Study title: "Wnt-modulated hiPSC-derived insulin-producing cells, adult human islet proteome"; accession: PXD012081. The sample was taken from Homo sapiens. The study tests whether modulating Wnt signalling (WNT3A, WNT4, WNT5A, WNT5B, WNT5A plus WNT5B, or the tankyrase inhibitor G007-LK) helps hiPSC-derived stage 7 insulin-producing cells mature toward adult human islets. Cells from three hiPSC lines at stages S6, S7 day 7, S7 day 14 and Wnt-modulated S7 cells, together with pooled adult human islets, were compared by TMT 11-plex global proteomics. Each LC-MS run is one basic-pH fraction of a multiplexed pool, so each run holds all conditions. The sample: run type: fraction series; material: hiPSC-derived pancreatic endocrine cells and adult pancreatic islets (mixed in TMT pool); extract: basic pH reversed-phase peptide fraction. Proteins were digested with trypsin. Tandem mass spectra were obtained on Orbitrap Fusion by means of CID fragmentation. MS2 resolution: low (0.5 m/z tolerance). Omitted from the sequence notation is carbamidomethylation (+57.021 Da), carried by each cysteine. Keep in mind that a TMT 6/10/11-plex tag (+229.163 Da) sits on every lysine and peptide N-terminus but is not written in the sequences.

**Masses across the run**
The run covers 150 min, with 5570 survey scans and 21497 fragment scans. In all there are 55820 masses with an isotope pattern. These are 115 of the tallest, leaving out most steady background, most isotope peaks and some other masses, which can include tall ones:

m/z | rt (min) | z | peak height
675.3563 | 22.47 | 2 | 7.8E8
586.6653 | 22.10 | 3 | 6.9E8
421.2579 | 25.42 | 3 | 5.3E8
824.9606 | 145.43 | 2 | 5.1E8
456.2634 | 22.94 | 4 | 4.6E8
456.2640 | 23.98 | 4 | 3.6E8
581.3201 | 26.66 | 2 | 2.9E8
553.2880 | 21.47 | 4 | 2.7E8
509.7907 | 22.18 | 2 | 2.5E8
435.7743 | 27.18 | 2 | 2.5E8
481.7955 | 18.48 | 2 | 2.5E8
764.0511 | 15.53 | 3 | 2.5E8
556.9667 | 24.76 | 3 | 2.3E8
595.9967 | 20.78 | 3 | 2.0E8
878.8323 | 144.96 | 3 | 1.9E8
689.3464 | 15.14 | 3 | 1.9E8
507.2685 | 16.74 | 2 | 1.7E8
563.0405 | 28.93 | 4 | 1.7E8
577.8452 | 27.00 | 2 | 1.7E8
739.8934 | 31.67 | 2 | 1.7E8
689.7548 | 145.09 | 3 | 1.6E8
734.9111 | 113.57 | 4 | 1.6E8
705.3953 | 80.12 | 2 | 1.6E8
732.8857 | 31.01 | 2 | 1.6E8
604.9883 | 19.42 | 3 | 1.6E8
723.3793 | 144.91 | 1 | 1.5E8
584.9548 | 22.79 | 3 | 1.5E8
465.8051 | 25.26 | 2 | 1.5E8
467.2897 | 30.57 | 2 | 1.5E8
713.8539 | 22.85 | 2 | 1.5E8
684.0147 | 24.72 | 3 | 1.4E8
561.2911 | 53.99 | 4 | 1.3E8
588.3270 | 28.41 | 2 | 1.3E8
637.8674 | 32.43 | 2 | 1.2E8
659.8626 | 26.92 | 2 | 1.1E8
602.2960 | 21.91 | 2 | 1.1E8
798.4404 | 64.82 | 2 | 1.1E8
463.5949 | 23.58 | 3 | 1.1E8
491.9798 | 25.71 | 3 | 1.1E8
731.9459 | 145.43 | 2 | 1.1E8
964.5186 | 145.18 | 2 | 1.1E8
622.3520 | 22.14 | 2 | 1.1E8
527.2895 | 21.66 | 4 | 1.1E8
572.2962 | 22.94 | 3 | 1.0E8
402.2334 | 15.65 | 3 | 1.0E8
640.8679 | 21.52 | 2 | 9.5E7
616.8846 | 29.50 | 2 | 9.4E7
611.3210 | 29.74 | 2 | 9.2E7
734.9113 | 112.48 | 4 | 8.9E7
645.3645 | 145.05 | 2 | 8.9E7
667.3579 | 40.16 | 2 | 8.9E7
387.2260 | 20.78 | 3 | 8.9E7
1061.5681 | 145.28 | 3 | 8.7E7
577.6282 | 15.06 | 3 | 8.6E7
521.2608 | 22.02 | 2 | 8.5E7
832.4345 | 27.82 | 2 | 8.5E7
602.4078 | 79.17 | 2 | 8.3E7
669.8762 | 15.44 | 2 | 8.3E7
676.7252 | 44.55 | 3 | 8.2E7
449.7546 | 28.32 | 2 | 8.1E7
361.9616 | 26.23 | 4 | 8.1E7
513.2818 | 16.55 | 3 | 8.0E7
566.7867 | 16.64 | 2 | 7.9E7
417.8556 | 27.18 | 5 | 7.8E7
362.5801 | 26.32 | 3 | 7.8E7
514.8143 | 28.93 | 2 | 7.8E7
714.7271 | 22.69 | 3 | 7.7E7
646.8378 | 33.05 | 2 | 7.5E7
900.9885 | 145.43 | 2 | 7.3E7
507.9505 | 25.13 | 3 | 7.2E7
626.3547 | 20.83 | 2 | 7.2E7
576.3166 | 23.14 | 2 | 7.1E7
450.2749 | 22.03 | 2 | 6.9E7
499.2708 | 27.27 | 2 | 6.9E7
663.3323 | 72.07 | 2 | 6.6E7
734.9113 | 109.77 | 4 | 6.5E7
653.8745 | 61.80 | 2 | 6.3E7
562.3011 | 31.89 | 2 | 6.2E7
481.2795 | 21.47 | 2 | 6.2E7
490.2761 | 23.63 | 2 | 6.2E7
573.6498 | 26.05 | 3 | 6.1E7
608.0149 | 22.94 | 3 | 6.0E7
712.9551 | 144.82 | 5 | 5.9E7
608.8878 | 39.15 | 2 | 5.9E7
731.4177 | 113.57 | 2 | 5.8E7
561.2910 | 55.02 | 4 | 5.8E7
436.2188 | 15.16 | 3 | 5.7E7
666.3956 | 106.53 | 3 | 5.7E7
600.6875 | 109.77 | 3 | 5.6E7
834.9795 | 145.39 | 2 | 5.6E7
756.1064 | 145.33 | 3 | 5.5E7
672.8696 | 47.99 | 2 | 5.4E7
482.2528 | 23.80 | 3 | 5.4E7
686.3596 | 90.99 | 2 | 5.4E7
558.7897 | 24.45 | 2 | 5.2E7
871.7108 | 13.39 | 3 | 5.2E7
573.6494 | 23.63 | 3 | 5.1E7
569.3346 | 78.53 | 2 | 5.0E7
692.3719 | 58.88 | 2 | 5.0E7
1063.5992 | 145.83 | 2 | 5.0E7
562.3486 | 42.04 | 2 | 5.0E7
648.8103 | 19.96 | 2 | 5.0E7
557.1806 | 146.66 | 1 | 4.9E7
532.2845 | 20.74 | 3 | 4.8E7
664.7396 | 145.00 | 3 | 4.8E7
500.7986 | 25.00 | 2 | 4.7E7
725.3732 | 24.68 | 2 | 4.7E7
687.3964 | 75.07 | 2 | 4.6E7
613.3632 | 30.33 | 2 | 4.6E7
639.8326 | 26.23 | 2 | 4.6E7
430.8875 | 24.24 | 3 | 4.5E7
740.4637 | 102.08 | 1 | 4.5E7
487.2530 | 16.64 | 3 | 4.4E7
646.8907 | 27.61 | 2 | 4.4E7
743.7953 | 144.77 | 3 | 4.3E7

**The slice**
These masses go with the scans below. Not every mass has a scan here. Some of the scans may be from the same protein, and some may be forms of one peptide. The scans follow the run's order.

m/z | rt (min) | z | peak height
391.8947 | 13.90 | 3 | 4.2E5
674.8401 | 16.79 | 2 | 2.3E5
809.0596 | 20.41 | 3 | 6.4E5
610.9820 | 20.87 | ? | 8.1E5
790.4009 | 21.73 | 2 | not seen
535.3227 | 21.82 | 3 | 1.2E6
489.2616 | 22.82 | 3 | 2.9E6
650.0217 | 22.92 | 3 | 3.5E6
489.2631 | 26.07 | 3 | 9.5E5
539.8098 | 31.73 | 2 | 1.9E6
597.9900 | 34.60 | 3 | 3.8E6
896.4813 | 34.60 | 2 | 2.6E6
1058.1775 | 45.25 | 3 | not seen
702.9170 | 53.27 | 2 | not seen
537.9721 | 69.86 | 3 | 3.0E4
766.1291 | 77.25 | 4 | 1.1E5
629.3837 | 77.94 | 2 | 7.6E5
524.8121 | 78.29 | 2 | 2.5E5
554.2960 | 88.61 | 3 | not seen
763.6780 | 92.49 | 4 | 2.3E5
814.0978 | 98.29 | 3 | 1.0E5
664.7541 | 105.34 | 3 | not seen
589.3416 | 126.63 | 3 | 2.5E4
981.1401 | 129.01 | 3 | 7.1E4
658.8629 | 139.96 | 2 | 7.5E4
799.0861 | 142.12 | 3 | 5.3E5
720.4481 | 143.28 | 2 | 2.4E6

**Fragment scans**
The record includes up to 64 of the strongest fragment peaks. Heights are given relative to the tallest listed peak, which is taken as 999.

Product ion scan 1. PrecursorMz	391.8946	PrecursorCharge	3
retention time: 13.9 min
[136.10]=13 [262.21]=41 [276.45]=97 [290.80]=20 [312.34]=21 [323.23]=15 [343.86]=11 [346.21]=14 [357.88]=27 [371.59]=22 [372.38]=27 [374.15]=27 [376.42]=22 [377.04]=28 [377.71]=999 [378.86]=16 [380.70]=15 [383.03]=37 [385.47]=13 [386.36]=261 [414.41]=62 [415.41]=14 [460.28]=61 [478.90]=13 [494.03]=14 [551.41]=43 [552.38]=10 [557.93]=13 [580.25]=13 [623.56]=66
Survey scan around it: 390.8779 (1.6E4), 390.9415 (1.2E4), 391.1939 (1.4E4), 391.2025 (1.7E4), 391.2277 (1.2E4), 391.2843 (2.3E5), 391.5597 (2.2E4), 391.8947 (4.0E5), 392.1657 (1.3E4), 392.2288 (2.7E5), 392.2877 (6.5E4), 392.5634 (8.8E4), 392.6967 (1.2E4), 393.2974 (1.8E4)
Ions assigned: none
Candidates: not identified

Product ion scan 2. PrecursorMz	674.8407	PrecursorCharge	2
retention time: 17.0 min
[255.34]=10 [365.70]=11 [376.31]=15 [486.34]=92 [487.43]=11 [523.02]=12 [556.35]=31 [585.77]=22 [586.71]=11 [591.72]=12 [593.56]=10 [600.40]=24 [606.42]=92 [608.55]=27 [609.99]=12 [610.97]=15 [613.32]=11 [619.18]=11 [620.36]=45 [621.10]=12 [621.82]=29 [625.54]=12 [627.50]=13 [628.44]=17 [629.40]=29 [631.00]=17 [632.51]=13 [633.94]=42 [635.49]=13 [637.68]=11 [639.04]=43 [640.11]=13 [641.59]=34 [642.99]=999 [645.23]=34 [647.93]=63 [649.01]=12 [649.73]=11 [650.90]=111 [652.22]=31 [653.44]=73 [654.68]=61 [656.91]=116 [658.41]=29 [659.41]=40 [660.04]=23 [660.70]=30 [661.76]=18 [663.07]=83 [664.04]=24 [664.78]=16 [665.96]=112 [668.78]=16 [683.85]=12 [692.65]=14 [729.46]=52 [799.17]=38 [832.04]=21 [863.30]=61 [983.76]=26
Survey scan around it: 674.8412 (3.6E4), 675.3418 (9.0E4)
Ions assigned: y4 (486.34); y6 +QD (729.46); b4 (620.36); b6 +QD (863.30); parent-H2O++ (665.96)
Candidates:
1. M(ox)GADQDTIPR (60%)
Protein: Bromodomain and WD repeat-containing protein 1 (BRWD1, Q9NSI6), if the peptide is right

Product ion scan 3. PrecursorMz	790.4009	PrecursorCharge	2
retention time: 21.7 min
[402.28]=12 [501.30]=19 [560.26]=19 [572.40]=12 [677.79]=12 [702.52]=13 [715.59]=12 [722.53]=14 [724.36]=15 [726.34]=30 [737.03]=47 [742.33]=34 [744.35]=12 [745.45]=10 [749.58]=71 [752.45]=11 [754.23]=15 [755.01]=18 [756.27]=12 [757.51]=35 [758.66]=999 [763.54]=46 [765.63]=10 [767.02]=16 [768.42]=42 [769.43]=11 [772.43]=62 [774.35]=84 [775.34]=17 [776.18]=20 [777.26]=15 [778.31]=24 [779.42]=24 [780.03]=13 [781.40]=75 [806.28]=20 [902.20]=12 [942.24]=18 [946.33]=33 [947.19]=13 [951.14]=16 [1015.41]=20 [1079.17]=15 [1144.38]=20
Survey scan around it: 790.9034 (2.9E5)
Ions assigned: b6 (774.35); b9 +QIE (1144.38); parent-H2O++ (781.40); b6 13C (775.34)
Candidates:
1. ATVASDQIEM(ox)NR (90%)
Protein: Cytospin-A (SPECC1L, Q69YQ0)

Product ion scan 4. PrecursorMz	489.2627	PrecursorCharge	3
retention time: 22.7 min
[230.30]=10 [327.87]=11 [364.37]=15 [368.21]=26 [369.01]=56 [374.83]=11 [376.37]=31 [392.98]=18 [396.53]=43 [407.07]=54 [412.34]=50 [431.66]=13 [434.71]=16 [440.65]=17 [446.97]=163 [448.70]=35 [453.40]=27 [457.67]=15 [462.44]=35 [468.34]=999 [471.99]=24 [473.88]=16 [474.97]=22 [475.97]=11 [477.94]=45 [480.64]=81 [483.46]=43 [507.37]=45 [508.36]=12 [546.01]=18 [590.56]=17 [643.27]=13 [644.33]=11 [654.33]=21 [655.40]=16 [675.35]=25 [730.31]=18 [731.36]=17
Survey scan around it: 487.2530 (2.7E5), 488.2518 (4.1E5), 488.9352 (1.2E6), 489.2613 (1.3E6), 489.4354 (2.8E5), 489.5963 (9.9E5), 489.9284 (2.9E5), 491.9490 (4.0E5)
Ions assigned: y1 +K (376.37); y2 +M (507.37); y3 +M(ox) (654.33); y4++ +H (396.53); b4 (675.35); b5++ +H (407.07); b6++ +M(ox) (480.64); parent-H2O+++ (483.46); y2 13C (508.36)
Candidates:
1. ANLM(ox)HM(ox)MK (85%)
2. ANLM(ox)HMM(ox)K (5%)
The doubt is over which residue is modified.
Protein: RUN and FYVE domain-containing protein 1 (RUFY1, Q96T51)

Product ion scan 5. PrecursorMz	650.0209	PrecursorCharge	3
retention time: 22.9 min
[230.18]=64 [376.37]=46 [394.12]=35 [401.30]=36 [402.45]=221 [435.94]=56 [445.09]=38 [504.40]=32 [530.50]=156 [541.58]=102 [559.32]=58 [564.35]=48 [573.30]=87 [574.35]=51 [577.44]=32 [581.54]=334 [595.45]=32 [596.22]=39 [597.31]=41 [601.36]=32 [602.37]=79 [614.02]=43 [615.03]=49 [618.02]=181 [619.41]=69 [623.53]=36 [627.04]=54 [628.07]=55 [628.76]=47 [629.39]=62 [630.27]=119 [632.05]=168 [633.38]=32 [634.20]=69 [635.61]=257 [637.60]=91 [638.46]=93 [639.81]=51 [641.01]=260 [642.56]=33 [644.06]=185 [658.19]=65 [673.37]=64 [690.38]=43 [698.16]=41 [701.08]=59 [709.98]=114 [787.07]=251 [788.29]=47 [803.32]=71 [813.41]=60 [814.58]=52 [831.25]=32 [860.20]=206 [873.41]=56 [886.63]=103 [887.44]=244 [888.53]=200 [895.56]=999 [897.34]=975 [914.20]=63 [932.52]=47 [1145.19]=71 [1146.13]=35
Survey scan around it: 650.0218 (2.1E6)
Ions assigned: y3 +SKR (619.41); y4 +A (690.38); y5++ +L (402.45); y6 +E (932.52); y8++ +TQ (581.54); y10++ +QE (709.98); y13++ +GGE (831.25); b3 +GGG (401.30); b5 +EQ (658.19); b6 +E (787.07); b9++ +TQE (573.30); b13++ (887.44); y3-H2O (601.36); y4-NH3 (673.37); a5 or b10++ (630.27); parent-H2O+++ (644.06)
Candidates:
1. GGGEQETQELASKR (99%)
Protein: Transcriptional regulator protein Pur-beta (PURB, Q96QR8)

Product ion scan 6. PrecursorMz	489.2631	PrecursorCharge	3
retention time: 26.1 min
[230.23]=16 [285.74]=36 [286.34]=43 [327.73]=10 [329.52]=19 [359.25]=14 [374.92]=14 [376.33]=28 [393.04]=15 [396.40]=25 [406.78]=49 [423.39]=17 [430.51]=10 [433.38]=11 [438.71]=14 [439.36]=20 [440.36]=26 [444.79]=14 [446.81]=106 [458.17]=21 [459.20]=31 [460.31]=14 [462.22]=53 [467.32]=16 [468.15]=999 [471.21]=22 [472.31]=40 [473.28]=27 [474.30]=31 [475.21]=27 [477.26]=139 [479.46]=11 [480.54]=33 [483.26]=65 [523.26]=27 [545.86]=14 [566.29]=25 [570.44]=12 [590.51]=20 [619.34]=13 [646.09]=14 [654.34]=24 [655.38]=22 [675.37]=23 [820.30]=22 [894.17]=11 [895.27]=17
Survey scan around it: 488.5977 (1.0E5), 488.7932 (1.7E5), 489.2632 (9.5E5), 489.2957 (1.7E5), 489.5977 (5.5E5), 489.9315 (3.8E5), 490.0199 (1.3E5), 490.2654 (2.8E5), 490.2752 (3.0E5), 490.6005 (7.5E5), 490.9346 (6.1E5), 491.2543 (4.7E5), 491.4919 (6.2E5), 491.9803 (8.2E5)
The same precursor as scan 4, but 3 min later. A modification may sit on another residue here, which would move the fragments between the two sites. Shared peaks include that scan's b4, b5++, y1, y3 and y4++.
Ions assigned: y1 +K (376.33); y2 +M(ox) (523.26); y3 +M (654.34); y4++ +H (396.40); b4 (675.37); b5++ +H (406.78); b6++ +M (472.31)
Candidates:
1. ANLM(ox)HMM(ox)K (85%)
2. ANLM(ox)HM(ox)MK (5%)
The doubt is over which residue is modified.
Protein: RUN and FYVE domain-containing protein 1 (RUFY1, Q96T51)

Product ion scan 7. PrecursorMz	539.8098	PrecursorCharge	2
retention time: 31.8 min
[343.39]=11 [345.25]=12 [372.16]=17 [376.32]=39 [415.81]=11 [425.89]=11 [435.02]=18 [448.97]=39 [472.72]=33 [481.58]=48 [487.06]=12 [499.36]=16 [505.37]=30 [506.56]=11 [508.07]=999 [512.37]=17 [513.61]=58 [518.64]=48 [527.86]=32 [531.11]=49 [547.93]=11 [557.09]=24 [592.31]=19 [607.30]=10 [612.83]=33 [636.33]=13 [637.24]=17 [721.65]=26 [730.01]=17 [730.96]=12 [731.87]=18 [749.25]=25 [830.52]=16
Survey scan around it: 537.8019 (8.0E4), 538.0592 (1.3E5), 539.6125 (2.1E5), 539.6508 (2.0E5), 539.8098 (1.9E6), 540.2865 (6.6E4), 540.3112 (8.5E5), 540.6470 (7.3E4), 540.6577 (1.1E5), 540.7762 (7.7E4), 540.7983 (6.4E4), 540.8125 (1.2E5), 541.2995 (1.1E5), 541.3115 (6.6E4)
Ions assigned: none
Candidates:
1. LEATM(ox)LR (70%)
2. LETLAM(ox)R (15%)
The fragments do not clearly separate these candidates.
Protein: Transducin beta-like protein 3 (TBL3, Q12788), if the peptide is right

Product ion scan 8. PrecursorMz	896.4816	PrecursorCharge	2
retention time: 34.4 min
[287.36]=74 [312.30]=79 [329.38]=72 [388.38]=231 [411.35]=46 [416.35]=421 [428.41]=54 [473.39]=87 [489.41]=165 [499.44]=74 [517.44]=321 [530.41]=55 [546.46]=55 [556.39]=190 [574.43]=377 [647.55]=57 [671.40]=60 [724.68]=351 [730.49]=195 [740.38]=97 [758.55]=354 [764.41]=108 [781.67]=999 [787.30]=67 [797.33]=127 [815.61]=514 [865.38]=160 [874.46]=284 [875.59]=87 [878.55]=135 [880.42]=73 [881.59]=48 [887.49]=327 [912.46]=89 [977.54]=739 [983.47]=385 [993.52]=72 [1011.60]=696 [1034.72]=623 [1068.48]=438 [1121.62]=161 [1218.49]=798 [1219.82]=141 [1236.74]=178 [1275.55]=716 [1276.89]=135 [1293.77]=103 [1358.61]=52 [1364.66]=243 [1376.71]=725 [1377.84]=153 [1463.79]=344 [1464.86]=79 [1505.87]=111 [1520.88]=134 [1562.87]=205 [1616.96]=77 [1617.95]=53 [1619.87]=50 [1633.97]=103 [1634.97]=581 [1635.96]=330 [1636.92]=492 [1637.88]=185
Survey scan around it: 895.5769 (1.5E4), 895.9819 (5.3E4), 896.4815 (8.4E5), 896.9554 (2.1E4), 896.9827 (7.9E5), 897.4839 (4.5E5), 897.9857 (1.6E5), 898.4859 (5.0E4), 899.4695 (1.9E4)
Ions assigned: y3 +GPR (329.38); y4 +V (428.41); y8 (724.68); y9 +G (781.67); y10 +V (880.42); y11 +P (977.54); y12 +G (1034.72); y13 +S (1121.62); y14 +P (1218.49); y15 +G (1275.55); y16 +T (1376.71); y17 +E (1505.87); b1 +G (287.36); b2 +E (416.35); b3 +T (517.44); b4 +G (574.43); b5 +P (671.40); b6 +S (758.55); b7 +G (815.61); b8 +P (912.46); b9 +V (1011.60); b10 +G (1068.48); b12 +PA (1236.74); b13 +G (1293.77); b14 +A (1364.66); b15 +V (1463.79); b16 +G (1520.88); y3-NH3 (312.30); y4-NH3 (411.35); y9-NH3 (764.41); y16-H2O (1358.61); b6-H2O (740.38); b7-H2O (797.33); b9-H2O (993.52); a2 (388.38); a3 (489.41); a4 (546.46); a6 (730.49); a7 (787.30); y6 or b4-H2O (556.39); parent-H2O++ (887.49); y10 13C (881.59); y16 13C (1377.84); b15 13C (1464.86)
Candidates:
1. GETGPSGPVGPAGAVGPR (99%)
Protein: Collagen alpha-2(I) chain (COL1A2, P08123)

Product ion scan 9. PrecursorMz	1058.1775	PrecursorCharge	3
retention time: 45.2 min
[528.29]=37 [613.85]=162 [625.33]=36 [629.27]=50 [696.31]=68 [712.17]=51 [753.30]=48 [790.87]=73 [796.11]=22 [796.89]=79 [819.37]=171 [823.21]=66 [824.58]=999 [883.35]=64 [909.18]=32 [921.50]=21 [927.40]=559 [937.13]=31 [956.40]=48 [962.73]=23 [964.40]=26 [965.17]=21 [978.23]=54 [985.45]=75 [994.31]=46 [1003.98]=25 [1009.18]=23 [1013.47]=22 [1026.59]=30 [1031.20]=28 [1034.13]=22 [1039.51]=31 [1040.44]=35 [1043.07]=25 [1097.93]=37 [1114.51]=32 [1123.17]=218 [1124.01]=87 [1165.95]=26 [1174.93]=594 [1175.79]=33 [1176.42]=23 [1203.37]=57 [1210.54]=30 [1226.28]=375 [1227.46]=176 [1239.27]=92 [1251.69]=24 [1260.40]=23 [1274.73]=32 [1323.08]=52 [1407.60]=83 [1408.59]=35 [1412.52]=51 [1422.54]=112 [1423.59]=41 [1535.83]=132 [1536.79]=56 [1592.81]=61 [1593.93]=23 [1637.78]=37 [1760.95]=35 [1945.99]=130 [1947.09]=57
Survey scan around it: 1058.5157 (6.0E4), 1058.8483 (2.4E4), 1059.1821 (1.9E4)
Ions assigned: y6 (528.29); y7 +T (629.27); y10 +P(ox)GQ (927.40); y13 +P(ox)GE (1226.28); y13++ (613.85); y15 +GE (1412.52); y17++ +PA (790.87); y18 +G (1637.78); y18++ (819.37); y19++ +Q (883.35); y21++ +GF (985.45); y23++ +PQ (1097.93); y25++ +PG (1174.93); y26++ +A (1210.54); y27++ +G (1239.27); y28++ +A (1274.73); b5 (625.33); b6 +A (696.31); b7 +G (753.30); b8 +A (824.58); b9 +P (921.50); b12 +GPQ (1203.37); b13 +G (1260.40); b14 +F (1407.60); b15 +Q (1535.83); b16 +G (1592.81); b16++ (796.89); b18 +PA (1760.95); b23++ (1123.17); b27++ (1323.08); y11-NH3 (1039.51); b23-H2O++ (1114.51); y13 13C (1227.46); b14 13C (1408.59); b15 13C (1536.79); b16 13C (1593.93)
Candidates:
1. GPP(ox)GAAGAPGPQGFQGPAGEP(ox)GEP(ox)GQTGPAGAR (65%)
Protein: Collagen alpha-2(I) chain (COL1A2, P08123), if the peptide is right

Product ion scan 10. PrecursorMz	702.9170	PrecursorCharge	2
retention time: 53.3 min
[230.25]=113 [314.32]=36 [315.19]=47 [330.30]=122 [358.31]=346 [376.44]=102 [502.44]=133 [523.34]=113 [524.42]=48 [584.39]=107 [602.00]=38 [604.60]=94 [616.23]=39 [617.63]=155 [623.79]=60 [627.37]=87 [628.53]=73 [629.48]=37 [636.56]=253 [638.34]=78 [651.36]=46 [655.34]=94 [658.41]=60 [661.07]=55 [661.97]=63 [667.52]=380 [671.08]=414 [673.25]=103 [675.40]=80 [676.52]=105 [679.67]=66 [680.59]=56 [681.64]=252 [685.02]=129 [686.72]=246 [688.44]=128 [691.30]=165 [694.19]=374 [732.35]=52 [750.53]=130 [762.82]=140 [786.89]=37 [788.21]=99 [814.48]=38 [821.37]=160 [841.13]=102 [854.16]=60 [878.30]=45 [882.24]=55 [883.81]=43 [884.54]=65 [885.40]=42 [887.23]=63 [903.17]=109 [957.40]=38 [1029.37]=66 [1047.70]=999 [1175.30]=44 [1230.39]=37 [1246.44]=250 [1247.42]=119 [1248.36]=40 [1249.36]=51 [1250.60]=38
Ions assigned: y1 +K (376.44); y2 +F (523.34); y3 +I (636.56); y5 +GG (750.53); y8 +PEA (1047.70); b1 +Q (358.31); b3 +PE (584.39); b4 +A (655.34); y4-NH3 (676.52); b4-NH3 (638.34); a1 (330.30); parent-H2O++ (694.19)
Candidates:
1. QPEAGGIFK (99%)
Protein: Regucalcin (RGN, Q15493)

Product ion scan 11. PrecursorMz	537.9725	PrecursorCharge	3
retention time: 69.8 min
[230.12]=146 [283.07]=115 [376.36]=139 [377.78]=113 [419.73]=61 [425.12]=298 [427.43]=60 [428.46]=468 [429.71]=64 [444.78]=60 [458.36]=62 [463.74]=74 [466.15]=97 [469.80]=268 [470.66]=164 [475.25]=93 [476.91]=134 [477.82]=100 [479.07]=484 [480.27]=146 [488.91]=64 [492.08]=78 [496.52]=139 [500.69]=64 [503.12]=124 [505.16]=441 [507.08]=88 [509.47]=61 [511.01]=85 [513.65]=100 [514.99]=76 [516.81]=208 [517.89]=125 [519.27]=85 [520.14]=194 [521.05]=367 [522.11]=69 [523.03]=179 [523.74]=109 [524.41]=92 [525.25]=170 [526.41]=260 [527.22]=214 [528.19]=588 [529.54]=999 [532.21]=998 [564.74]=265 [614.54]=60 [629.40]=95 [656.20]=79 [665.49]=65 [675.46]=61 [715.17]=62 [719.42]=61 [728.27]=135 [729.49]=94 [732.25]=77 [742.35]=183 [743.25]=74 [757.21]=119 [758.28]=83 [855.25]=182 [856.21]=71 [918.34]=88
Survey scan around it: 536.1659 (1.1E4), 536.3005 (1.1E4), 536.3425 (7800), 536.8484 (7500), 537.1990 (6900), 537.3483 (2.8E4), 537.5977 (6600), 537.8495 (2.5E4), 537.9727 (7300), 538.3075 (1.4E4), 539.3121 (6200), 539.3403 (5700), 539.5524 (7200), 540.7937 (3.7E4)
Ions assigned: y5 (528.19); y6 +Q (656.20); y7 +T (757.21); y9++ +LL (492.08); b2 +LD (458.36); b4 +GN (629.40); b5 +L (742.35); b6 +L (855.25); b6++ (428.46); b7++ +T (479.07); b12++ (719.42); b7-H2O++ (469.80); parent-H2O+++ (532.21); b5 13C (743.25); b6 13C (856.21)
Candidates:
1. LDGNLLTQPGQAR (99%)
Protein: Tubulin-specific chaperone D (TBCD, Q9BTW9)

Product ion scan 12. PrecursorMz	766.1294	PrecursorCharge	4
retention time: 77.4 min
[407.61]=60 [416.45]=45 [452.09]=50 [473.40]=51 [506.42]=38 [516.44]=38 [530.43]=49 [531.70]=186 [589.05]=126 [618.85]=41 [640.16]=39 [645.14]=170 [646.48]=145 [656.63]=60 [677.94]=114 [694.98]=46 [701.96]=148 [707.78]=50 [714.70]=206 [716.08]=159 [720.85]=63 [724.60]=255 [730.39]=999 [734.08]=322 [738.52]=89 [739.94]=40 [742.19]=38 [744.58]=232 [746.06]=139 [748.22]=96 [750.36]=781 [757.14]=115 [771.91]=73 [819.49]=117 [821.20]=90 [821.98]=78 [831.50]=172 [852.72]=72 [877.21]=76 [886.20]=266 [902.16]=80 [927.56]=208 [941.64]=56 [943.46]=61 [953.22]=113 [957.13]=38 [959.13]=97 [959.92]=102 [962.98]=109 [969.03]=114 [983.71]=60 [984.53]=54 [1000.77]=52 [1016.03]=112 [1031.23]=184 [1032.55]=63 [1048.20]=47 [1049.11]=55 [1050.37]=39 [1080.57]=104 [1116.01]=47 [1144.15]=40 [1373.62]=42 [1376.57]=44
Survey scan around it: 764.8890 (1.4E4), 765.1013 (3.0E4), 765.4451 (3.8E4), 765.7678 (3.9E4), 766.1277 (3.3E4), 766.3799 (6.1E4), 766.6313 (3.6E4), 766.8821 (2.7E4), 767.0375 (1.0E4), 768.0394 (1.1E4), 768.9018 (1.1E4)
Ions assigned: y4 (506.42); y8++ (589.05); y11++ +NHD (771.91); y14++ +M(ox)EV (959.92); y15++ +L (1016.03); y15+++ (677.94); y16++ +E (1080.57); y17++ +A (1116.01); y17+++ (744.58); b4 (645.14); b5 +W (831.50); b7 +AE (1031.23); b14++ (943.46); y9++ or b9++ (646.48); y13++ or b13++ (886.20)
Candidates:
1. GEDNWAELM(ox)EVNHDDKVVTTER (99%)
Protein: Ankyrin repeat domain-containing protein 13A (ANKRD13A, Q8IZ07)

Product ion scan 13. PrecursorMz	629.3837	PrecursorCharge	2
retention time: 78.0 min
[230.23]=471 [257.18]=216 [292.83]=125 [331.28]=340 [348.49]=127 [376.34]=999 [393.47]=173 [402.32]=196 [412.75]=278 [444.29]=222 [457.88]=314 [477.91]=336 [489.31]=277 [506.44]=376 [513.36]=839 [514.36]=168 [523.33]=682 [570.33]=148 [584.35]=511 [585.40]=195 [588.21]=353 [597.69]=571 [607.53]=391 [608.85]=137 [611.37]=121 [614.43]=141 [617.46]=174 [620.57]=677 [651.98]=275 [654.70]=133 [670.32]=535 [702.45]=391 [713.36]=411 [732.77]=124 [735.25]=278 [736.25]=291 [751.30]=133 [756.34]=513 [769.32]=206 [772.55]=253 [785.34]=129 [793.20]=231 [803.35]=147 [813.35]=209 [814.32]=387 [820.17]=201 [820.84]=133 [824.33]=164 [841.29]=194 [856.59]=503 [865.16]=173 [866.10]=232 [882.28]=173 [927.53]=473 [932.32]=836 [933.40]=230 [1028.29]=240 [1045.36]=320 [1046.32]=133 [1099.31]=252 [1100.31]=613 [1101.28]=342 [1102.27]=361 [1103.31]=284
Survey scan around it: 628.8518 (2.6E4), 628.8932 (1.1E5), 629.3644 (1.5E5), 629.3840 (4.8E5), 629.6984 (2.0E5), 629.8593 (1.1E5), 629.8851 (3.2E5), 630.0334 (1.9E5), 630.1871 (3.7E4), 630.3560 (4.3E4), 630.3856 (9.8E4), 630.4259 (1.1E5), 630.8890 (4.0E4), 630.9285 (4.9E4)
Ions assigned: y1 +K (376.34); y2 +F (523.33); y3 +F (670.32); y4 +V (769.32); y5 +S (856.59); y6 +A (927.53); b1 +T (331.28); b2 +A (402.32); b3 +S (489.31); b4 +V (588.21); b5 +F (735.25); b6 +F (882.28); b4-H2O (570.33); parent-H2O++ (620.57)
Candidates:
1. TASVFFK (99%)
Protein: Proton-coupled zinc antiporter SLC30A9, mitochondrial (SLC30A9, Q6PML9)

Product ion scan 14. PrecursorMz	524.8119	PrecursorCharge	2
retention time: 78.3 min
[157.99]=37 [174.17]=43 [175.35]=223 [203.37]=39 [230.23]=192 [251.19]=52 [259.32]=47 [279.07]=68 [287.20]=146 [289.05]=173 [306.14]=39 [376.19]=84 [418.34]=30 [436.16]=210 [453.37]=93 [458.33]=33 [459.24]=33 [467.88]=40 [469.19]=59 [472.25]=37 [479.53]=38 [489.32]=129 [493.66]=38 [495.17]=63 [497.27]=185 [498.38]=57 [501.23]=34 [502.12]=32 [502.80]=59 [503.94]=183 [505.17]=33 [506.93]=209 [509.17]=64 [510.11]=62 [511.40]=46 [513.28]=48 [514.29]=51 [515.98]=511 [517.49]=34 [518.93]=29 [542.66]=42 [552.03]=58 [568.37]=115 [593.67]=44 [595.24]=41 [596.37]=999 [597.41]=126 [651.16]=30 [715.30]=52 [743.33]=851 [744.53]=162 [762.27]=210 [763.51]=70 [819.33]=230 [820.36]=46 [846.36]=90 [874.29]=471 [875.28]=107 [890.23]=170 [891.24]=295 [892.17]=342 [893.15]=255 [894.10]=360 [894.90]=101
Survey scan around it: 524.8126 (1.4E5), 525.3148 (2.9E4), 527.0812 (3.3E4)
Ions assigned: y2 +MR (306.14); y3 +F (453.37); y6 +PLV (762.27); b1 +G (287.20); b3 +PL (497.27); b4 +V (596.37); b5 +F (743.33); b6 +M (874.29); y1-NH3 (157.99); y2-NH3 (289.05); y3-NH3 (436.16); a3 (469.19); a4 (568.37); parent-H2O++ (515.98); b3 13C (498.38); b4 13C (597.41); b6 13C (875.28)
Candidates:
1. GPLVFMR (99%)
Protein: Ribosome-releasing factor 2, mitochondrial (GFM2, Q969S9)

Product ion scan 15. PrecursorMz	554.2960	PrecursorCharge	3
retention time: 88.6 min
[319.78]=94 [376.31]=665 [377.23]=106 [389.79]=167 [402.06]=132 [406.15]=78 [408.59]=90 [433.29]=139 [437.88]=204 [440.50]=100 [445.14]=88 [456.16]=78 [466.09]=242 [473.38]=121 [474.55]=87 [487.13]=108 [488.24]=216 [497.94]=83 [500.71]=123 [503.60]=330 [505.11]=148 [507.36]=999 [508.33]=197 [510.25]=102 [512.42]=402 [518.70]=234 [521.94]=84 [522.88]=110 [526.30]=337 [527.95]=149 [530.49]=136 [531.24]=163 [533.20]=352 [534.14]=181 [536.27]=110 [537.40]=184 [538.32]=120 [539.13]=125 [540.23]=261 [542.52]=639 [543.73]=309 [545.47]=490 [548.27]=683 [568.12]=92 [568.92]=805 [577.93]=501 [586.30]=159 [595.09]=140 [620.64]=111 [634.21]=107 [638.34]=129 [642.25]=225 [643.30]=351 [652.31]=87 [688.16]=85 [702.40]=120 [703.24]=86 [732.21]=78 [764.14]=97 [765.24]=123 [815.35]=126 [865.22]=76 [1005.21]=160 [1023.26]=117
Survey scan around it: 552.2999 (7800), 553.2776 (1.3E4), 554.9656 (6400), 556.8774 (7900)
Ions assigned: y1 +K (376.31); y2 +M (507.36); y3 +M (638.34); y3++ (319.78); b5 (865.22); b5++ (433.29); b7++ +GT (512.42); b8++ +M (577.93); b9++ +M (643.30); b7-H2O++ (503.60); b8-H2O++ (568.92); parent-H2O+++ (548.27); y1 13C (377.23); y2 13C (508.33)
Candidates:
1. LEEYTGTMMK (99%)
Protein: Secretagogin (SCGN, O76038)

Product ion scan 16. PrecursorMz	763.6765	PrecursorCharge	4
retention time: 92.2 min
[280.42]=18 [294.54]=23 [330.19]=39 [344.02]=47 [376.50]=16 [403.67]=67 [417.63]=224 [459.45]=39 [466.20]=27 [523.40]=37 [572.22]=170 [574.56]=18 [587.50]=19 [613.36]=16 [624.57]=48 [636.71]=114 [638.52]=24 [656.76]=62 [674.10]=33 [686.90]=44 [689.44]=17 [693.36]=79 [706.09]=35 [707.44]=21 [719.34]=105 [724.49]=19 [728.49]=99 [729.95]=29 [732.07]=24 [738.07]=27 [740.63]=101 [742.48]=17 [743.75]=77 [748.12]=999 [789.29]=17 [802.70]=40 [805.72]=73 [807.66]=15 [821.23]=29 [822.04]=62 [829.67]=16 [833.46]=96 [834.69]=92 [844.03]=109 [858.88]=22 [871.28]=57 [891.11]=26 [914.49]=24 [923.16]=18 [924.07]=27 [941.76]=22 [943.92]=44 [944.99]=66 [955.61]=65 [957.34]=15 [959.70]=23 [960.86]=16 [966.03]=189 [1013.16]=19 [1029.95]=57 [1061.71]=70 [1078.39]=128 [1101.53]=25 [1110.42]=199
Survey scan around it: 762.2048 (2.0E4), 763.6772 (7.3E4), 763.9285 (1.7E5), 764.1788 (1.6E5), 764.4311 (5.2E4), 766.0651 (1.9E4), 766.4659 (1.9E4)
Ions assigned: y2 +M(ox)K (523.40); y3 +D (638.52); y11++ (891.11); y12++ +E (955.61); y14++ +PD (1061.71); y15+++ +P (740.63); b3 +KVF (833.46); b3++ (417.63); b6++ +PPD (572.22); b7++ +E (636.71); b11++ (871.28); b12++ +S (914.49); b16+++ (844.03); b9-H2O++ (748.12); y15++ or y5 (1110.42)
Candidates:
1. KVFPPDEIEQVSNKDDM(ox)K (99%)
Protein: Mitochondrial carrier homolog 1 (MTCH1, Q9NZJ7)

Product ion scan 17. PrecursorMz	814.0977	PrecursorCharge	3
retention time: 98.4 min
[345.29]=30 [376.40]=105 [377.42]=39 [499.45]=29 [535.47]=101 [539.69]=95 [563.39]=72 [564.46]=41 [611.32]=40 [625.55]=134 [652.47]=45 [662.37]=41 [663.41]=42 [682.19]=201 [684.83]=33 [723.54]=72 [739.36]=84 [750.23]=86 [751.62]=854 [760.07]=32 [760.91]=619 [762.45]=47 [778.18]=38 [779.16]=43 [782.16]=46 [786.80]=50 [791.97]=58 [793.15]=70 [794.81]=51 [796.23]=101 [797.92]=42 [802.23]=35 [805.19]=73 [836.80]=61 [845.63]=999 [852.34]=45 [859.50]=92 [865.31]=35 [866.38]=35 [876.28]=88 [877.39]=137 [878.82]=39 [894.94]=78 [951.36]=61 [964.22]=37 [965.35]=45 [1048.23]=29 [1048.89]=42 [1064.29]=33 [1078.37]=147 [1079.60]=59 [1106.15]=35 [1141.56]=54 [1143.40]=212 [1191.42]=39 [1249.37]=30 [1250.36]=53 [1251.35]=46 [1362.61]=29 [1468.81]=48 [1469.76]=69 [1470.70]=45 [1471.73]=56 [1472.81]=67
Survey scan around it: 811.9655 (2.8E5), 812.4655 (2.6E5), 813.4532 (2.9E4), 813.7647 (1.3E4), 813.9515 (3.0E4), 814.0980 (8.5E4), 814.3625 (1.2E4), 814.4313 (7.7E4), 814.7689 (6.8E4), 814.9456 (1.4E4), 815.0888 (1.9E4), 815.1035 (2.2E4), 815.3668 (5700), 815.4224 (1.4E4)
Ions assigned: y1 +K (376.40); y4 +ALY (723.54); y11++ (796.23); y12++ +V (845.63); y15++ +YQD (1048.89); b1 +D (345.29); b4 +YQD (751.62); b8++ (625.55); b9++ +I (682.19); b12++ +PEE (859.50); y2 or y7++ (539.69); y1 13C (377.42)
Candidates:
1. DYQDVRNEIPEEALYK (99%)
Protein: Plasma membrane calcium-transporting ATPase 1 (ATP2B1, P20020)

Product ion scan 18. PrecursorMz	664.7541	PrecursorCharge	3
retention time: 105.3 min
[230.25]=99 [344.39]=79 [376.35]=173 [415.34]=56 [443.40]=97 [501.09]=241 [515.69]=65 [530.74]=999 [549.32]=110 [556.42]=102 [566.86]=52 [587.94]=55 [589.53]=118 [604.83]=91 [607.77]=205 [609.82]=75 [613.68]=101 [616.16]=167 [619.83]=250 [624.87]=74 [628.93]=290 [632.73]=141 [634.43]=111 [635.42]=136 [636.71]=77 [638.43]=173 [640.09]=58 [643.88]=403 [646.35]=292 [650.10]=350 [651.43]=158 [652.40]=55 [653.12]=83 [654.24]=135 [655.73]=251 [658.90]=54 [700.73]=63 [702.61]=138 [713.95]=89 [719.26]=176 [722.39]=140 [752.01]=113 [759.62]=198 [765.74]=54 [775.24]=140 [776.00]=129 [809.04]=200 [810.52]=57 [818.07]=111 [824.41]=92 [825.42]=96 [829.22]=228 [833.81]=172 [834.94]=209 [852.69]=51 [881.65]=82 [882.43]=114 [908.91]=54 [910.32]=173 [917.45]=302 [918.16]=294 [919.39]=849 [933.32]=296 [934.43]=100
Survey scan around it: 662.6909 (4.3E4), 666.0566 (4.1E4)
Ions assigned: y1 +K (376.35); y3 +NV (589.53); y5++ +KL (530.74); y6++ +D (587.94); y8++ +VY (719.26); y10++ +VL (825.42); b1 +N (344.39); b2 +V (443.40); b3 +L (556.42); b9++ (759.62); b10++ +V (809.04); b4-NH3 (638.43); a2 (415.34); y4 or b8++ (702.61); parent-H2O+++ (658.90)
Candidates:
1. NVLVYDKLNVK (99%)
Protein: Tyrosine-protein kinase transmembrane receptor ROR2 (ROR2, Q01974)

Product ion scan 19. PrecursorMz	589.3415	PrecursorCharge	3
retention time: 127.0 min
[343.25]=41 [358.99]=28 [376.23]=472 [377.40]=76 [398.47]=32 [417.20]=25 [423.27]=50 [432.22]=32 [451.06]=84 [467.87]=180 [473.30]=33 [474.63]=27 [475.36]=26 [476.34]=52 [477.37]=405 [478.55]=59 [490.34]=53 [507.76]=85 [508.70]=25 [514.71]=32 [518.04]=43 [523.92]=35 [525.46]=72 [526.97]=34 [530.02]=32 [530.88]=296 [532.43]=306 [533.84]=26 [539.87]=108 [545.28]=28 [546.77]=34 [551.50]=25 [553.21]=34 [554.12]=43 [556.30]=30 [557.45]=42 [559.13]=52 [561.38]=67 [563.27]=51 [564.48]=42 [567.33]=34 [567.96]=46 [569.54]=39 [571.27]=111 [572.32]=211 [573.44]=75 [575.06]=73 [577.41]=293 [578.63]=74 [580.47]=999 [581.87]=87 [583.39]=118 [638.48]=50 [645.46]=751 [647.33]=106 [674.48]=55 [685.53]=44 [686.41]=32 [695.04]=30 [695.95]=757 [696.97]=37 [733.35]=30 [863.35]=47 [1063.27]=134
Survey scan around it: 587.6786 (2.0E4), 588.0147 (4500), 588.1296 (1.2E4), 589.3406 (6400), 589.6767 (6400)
Ions assigned: y1 +K (376.23); y2 +T (477.37); y10++ (638.48); b4 (647.33); b6 +SE (863.35); b7++ +A (467.87); b8 +E (1063.27); b8++ (532.43); b10++ +LL (645.46); y3-H2O (572.32); y7-H2O++ (507.76); parent-H2O+++ (583.39); y2 13C (478.55)
Candidates:
1. FNGVSEAELLTK (99%)
Protein: G/T mismatch-specific thymine DNA glycosylase (TDG, Q13569)

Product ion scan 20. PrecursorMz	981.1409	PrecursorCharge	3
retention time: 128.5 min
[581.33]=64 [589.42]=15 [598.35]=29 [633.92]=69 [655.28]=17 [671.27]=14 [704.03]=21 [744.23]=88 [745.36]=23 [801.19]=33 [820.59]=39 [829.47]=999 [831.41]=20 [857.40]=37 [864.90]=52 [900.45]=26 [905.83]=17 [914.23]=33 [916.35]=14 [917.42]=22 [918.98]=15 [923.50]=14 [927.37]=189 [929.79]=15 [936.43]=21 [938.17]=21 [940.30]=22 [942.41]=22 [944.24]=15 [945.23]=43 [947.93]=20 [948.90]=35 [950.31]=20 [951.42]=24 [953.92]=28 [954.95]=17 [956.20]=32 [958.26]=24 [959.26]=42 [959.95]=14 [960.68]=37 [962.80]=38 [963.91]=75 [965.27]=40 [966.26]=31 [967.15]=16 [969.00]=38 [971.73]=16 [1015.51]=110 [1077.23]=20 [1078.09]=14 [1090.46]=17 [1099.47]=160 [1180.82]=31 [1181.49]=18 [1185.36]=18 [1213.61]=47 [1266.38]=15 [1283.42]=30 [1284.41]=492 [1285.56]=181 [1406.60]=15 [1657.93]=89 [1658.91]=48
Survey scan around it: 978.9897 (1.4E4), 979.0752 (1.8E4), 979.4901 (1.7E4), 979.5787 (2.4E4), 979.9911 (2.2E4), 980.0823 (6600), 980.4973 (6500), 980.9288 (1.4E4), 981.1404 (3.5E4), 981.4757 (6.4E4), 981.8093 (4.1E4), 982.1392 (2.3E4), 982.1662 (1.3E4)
Ions assigned: y5 (581.33); y6 +Y (744.23); y7 +I (857.40); y14 (1657.93); y14++ (829.47); y15++ +A (864.90); y17++ +PT (963.91); b6 (900.45); b7 +D (1015.51); b9 +PT (1213.61); b18++ (1099.47); y6 13C (745.36); y14 13C (1658.91)
Candidates:
1. IQEADNDPTAPPYDSIQIYGYEGR (90%)
Protein: Cadherin-11 (CDH11, P55287)

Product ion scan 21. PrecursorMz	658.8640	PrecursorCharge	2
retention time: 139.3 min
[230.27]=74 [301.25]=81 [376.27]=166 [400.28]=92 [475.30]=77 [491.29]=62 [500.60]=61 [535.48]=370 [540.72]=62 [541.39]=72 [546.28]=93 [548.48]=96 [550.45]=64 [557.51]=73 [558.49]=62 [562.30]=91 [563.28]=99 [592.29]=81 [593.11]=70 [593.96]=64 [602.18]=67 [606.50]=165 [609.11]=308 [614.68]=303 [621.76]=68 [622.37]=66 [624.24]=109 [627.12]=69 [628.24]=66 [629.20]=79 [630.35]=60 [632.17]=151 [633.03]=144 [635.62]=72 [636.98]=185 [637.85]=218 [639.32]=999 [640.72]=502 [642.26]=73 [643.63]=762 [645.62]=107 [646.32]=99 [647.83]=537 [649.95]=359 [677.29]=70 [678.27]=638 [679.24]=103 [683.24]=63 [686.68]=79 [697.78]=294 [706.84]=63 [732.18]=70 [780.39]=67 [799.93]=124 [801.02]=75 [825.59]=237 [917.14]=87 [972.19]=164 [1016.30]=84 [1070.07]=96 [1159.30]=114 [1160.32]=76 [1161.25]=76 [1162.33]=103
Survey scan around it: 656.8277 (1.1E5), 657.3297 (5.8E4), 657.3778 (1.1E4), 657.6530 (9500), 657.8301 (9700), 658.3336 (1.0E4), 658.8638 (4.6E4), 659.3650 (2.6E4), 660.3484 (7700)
Ions assigned: y5 (639.32); y8 +VYD (1016.30); b1 +A (301.25); b2 +V (400.28); b3 +Y (563.28); b4 +D (678.27); b5 +F (825.59); y4-NH3 (475.30); y5-NH3 (622.37); a3 (535.48); parent-H2O++ (649.95); b4 13C (679.24)
Candidates:
1. AVYDFFIGR (98%)
Protein: Delta(14)-sterol reductase LBR (LBR, Q14739)

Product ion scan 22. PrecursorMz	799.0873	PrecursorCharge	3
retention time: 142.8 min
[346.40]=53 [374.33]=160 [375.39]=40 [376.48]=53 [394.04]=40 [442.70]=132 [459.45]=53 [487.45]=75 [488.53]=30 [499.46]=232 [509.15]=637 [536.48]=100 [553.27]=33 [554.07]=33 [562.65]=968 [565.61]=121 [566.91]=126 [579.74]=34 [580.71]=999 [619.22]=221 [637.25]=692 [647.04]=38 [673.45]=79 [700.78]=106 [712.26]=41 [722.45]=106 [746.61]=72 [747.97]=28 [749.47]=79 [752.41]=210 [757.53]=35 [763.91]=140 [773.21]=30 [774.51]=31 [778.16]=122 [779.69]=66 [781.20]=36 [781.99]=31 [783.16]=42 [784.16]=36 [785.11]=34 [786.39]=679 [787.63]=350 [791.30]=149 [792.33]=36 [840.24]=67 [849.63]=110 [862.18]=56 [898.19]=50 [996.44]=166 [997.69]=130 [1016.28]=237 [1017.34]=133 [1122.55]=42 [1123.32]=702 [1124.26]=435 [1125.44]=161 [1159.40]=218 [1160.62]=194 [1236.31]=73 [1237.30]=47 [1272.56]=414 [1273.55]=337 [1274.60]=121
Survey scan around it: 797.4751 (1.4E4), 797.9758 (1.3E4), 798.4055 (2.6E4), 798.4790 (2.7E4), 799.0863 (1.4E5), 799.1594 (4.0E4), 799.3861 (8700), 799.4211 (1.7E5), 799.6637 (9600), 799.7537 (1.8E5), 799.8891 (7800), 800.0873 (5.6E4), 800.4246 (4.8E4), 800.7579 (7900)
Ions assigned: y7 (1123.32); y7++ (562.65); y8 +I (1236.31); y8++ (619.22); y9++ +Y (700.78); b6 (786.39); b8 +PL (996.44); b9 +Y (1159.40); b9++ (580.71); b10 +I (1272.56); b10++ (637.25); y7 13C (1124.26); y8 13C (1237.30); b10 13C (1273.55)
Candidates:
1. AGDTVIPLYIP(ox)QCGECK (65%)
Protein: Alcohol dehydrogenase class-3 (ADH5, P11766), if the peptide is right

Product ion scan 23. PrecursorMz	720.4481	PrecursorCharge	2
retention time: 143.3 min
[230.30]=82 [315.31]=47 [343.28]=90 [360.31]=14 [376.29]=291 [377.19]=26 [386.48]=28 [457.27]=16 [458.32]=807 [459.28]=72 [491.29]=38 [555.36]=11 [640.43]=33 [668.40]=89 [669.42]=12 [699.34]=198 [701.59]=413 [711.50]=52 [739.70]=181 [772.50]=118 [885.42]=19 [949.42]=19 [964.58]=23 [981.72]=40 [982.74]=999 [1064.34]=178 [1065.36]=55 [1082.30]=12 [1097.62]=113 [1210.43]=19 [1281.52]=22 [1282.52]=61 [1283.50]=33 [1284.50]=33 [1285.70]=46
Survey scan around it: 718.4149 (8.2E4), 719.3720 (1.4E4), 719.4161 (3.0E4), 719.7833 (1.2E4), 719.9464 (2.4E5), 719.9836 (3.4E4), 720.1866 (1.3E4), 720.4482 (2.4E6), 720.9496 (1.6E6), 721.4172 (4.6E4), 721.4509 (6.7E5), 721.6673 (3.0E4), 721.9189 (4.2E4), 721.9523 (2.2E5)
Ions assigned: y1 +K (376.29); y2 +D (491.29); y4 +PL (701.59); y5 +A (772.50); y7 +PL (982.74); y8 +D (1097.62); b1 +I (343.28); b2 +D (458.32); b3 +P (555.36); b4 +L (668.40); y7-H2O (964.58); a1 (315.31); a4 (640.43); y1 13C (377.19); b2 13C (459.28); b4 13C (669.42)
Candidates:
1. IDPLAPLDK (99%)
Protein: Alcohol dehydrogenase class-3 (ADH5, P11766)

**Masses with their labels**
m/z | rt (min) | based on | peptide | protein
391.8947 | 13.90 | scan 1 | unknown | -
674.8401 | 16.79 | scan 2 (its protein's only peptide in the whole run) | M(ox)GADQDTIPR (uncertain) | BRWD1, if the peptide is right (rests on one peptide)
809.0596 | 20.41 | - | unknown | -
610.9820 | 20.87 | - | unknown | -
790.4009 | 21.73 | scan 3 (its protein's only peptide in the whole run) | ATVASDQIEM(ox)NR | SPECC1L (rests on one peptide)
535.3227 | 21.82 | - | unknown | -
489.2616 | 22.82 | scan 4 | ANLM(ox)HM(ox)MK (site uncertain) | RUFY1
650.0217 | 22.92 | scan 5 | GGGEQETQELASKR | PURB
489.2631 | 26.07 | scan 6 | ANLM(ox)HMM(ox)K (site uncertain) | RUFY1
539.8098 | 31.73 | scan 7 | LEATM(ox)LR (uncertain) | TBL3, if the peptide is right
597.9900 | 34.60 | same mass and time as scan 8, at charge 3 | GETGPSGPVGPAGAVGPR | COL1A2
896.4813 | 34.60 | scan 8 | GETGPSGPVGPAGAVGPR | COL1A2
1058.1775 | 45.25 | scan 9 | GPP(ox)GAAGAPGPQGFQGPAGEP(ox)GEP(ox)GQTGPAGAR (uncertain) | COL1A2, if the peptide is right
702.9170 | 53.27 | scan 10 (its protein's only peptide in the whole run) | QPEAGGIFK | RGN (rests on one peptide)
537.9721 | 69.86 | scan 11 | LDGNLLTQPGQAR | TBCD
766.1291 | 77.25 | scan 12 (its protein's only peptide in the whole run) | GEDNWAELM(ox)EVNHDDKVVTTER | ANKRD13A (rests on one peptide)
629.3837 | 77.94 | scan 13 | TASVFFK | SLC30A9
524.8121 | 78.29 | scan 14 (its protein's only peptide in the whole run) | GPLVFMR | GFM2 (rests on one peptide)
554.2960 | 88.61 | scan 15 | LEEYTGTMMK | SCGN
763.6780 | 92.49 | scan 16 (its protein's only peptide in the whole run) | KVFPPDEIEQVSNKDDM(ox)K | MTCH1 (rests on one peptide)
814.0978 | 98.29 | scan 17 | DYQDVRNEIPEEALYK | ATP2B1
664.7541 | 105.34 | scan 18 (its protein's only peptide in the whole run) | NVLVYDKLNVK | ROR2 (rests on one peptide)
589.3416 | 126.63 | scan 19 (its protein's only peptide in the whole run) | FNGVSEAELLTK | TDG (rests on one peptide)
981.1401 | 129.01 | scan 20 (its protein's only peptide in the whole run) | IQEADNDPTAPPYDSIQIYGYEGR | CDH11 (rests on one peptide)
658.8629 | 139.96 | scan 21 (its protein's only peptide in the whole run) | AVYDFFIGR | LBR (rests on one peptide)
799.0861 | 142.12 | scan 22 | AGDTVIPLYIP(ox)QCGECK (uncertain) | ADH5, if the peptide is right
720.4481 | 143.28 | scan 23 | IDPLAPLDK | ADH5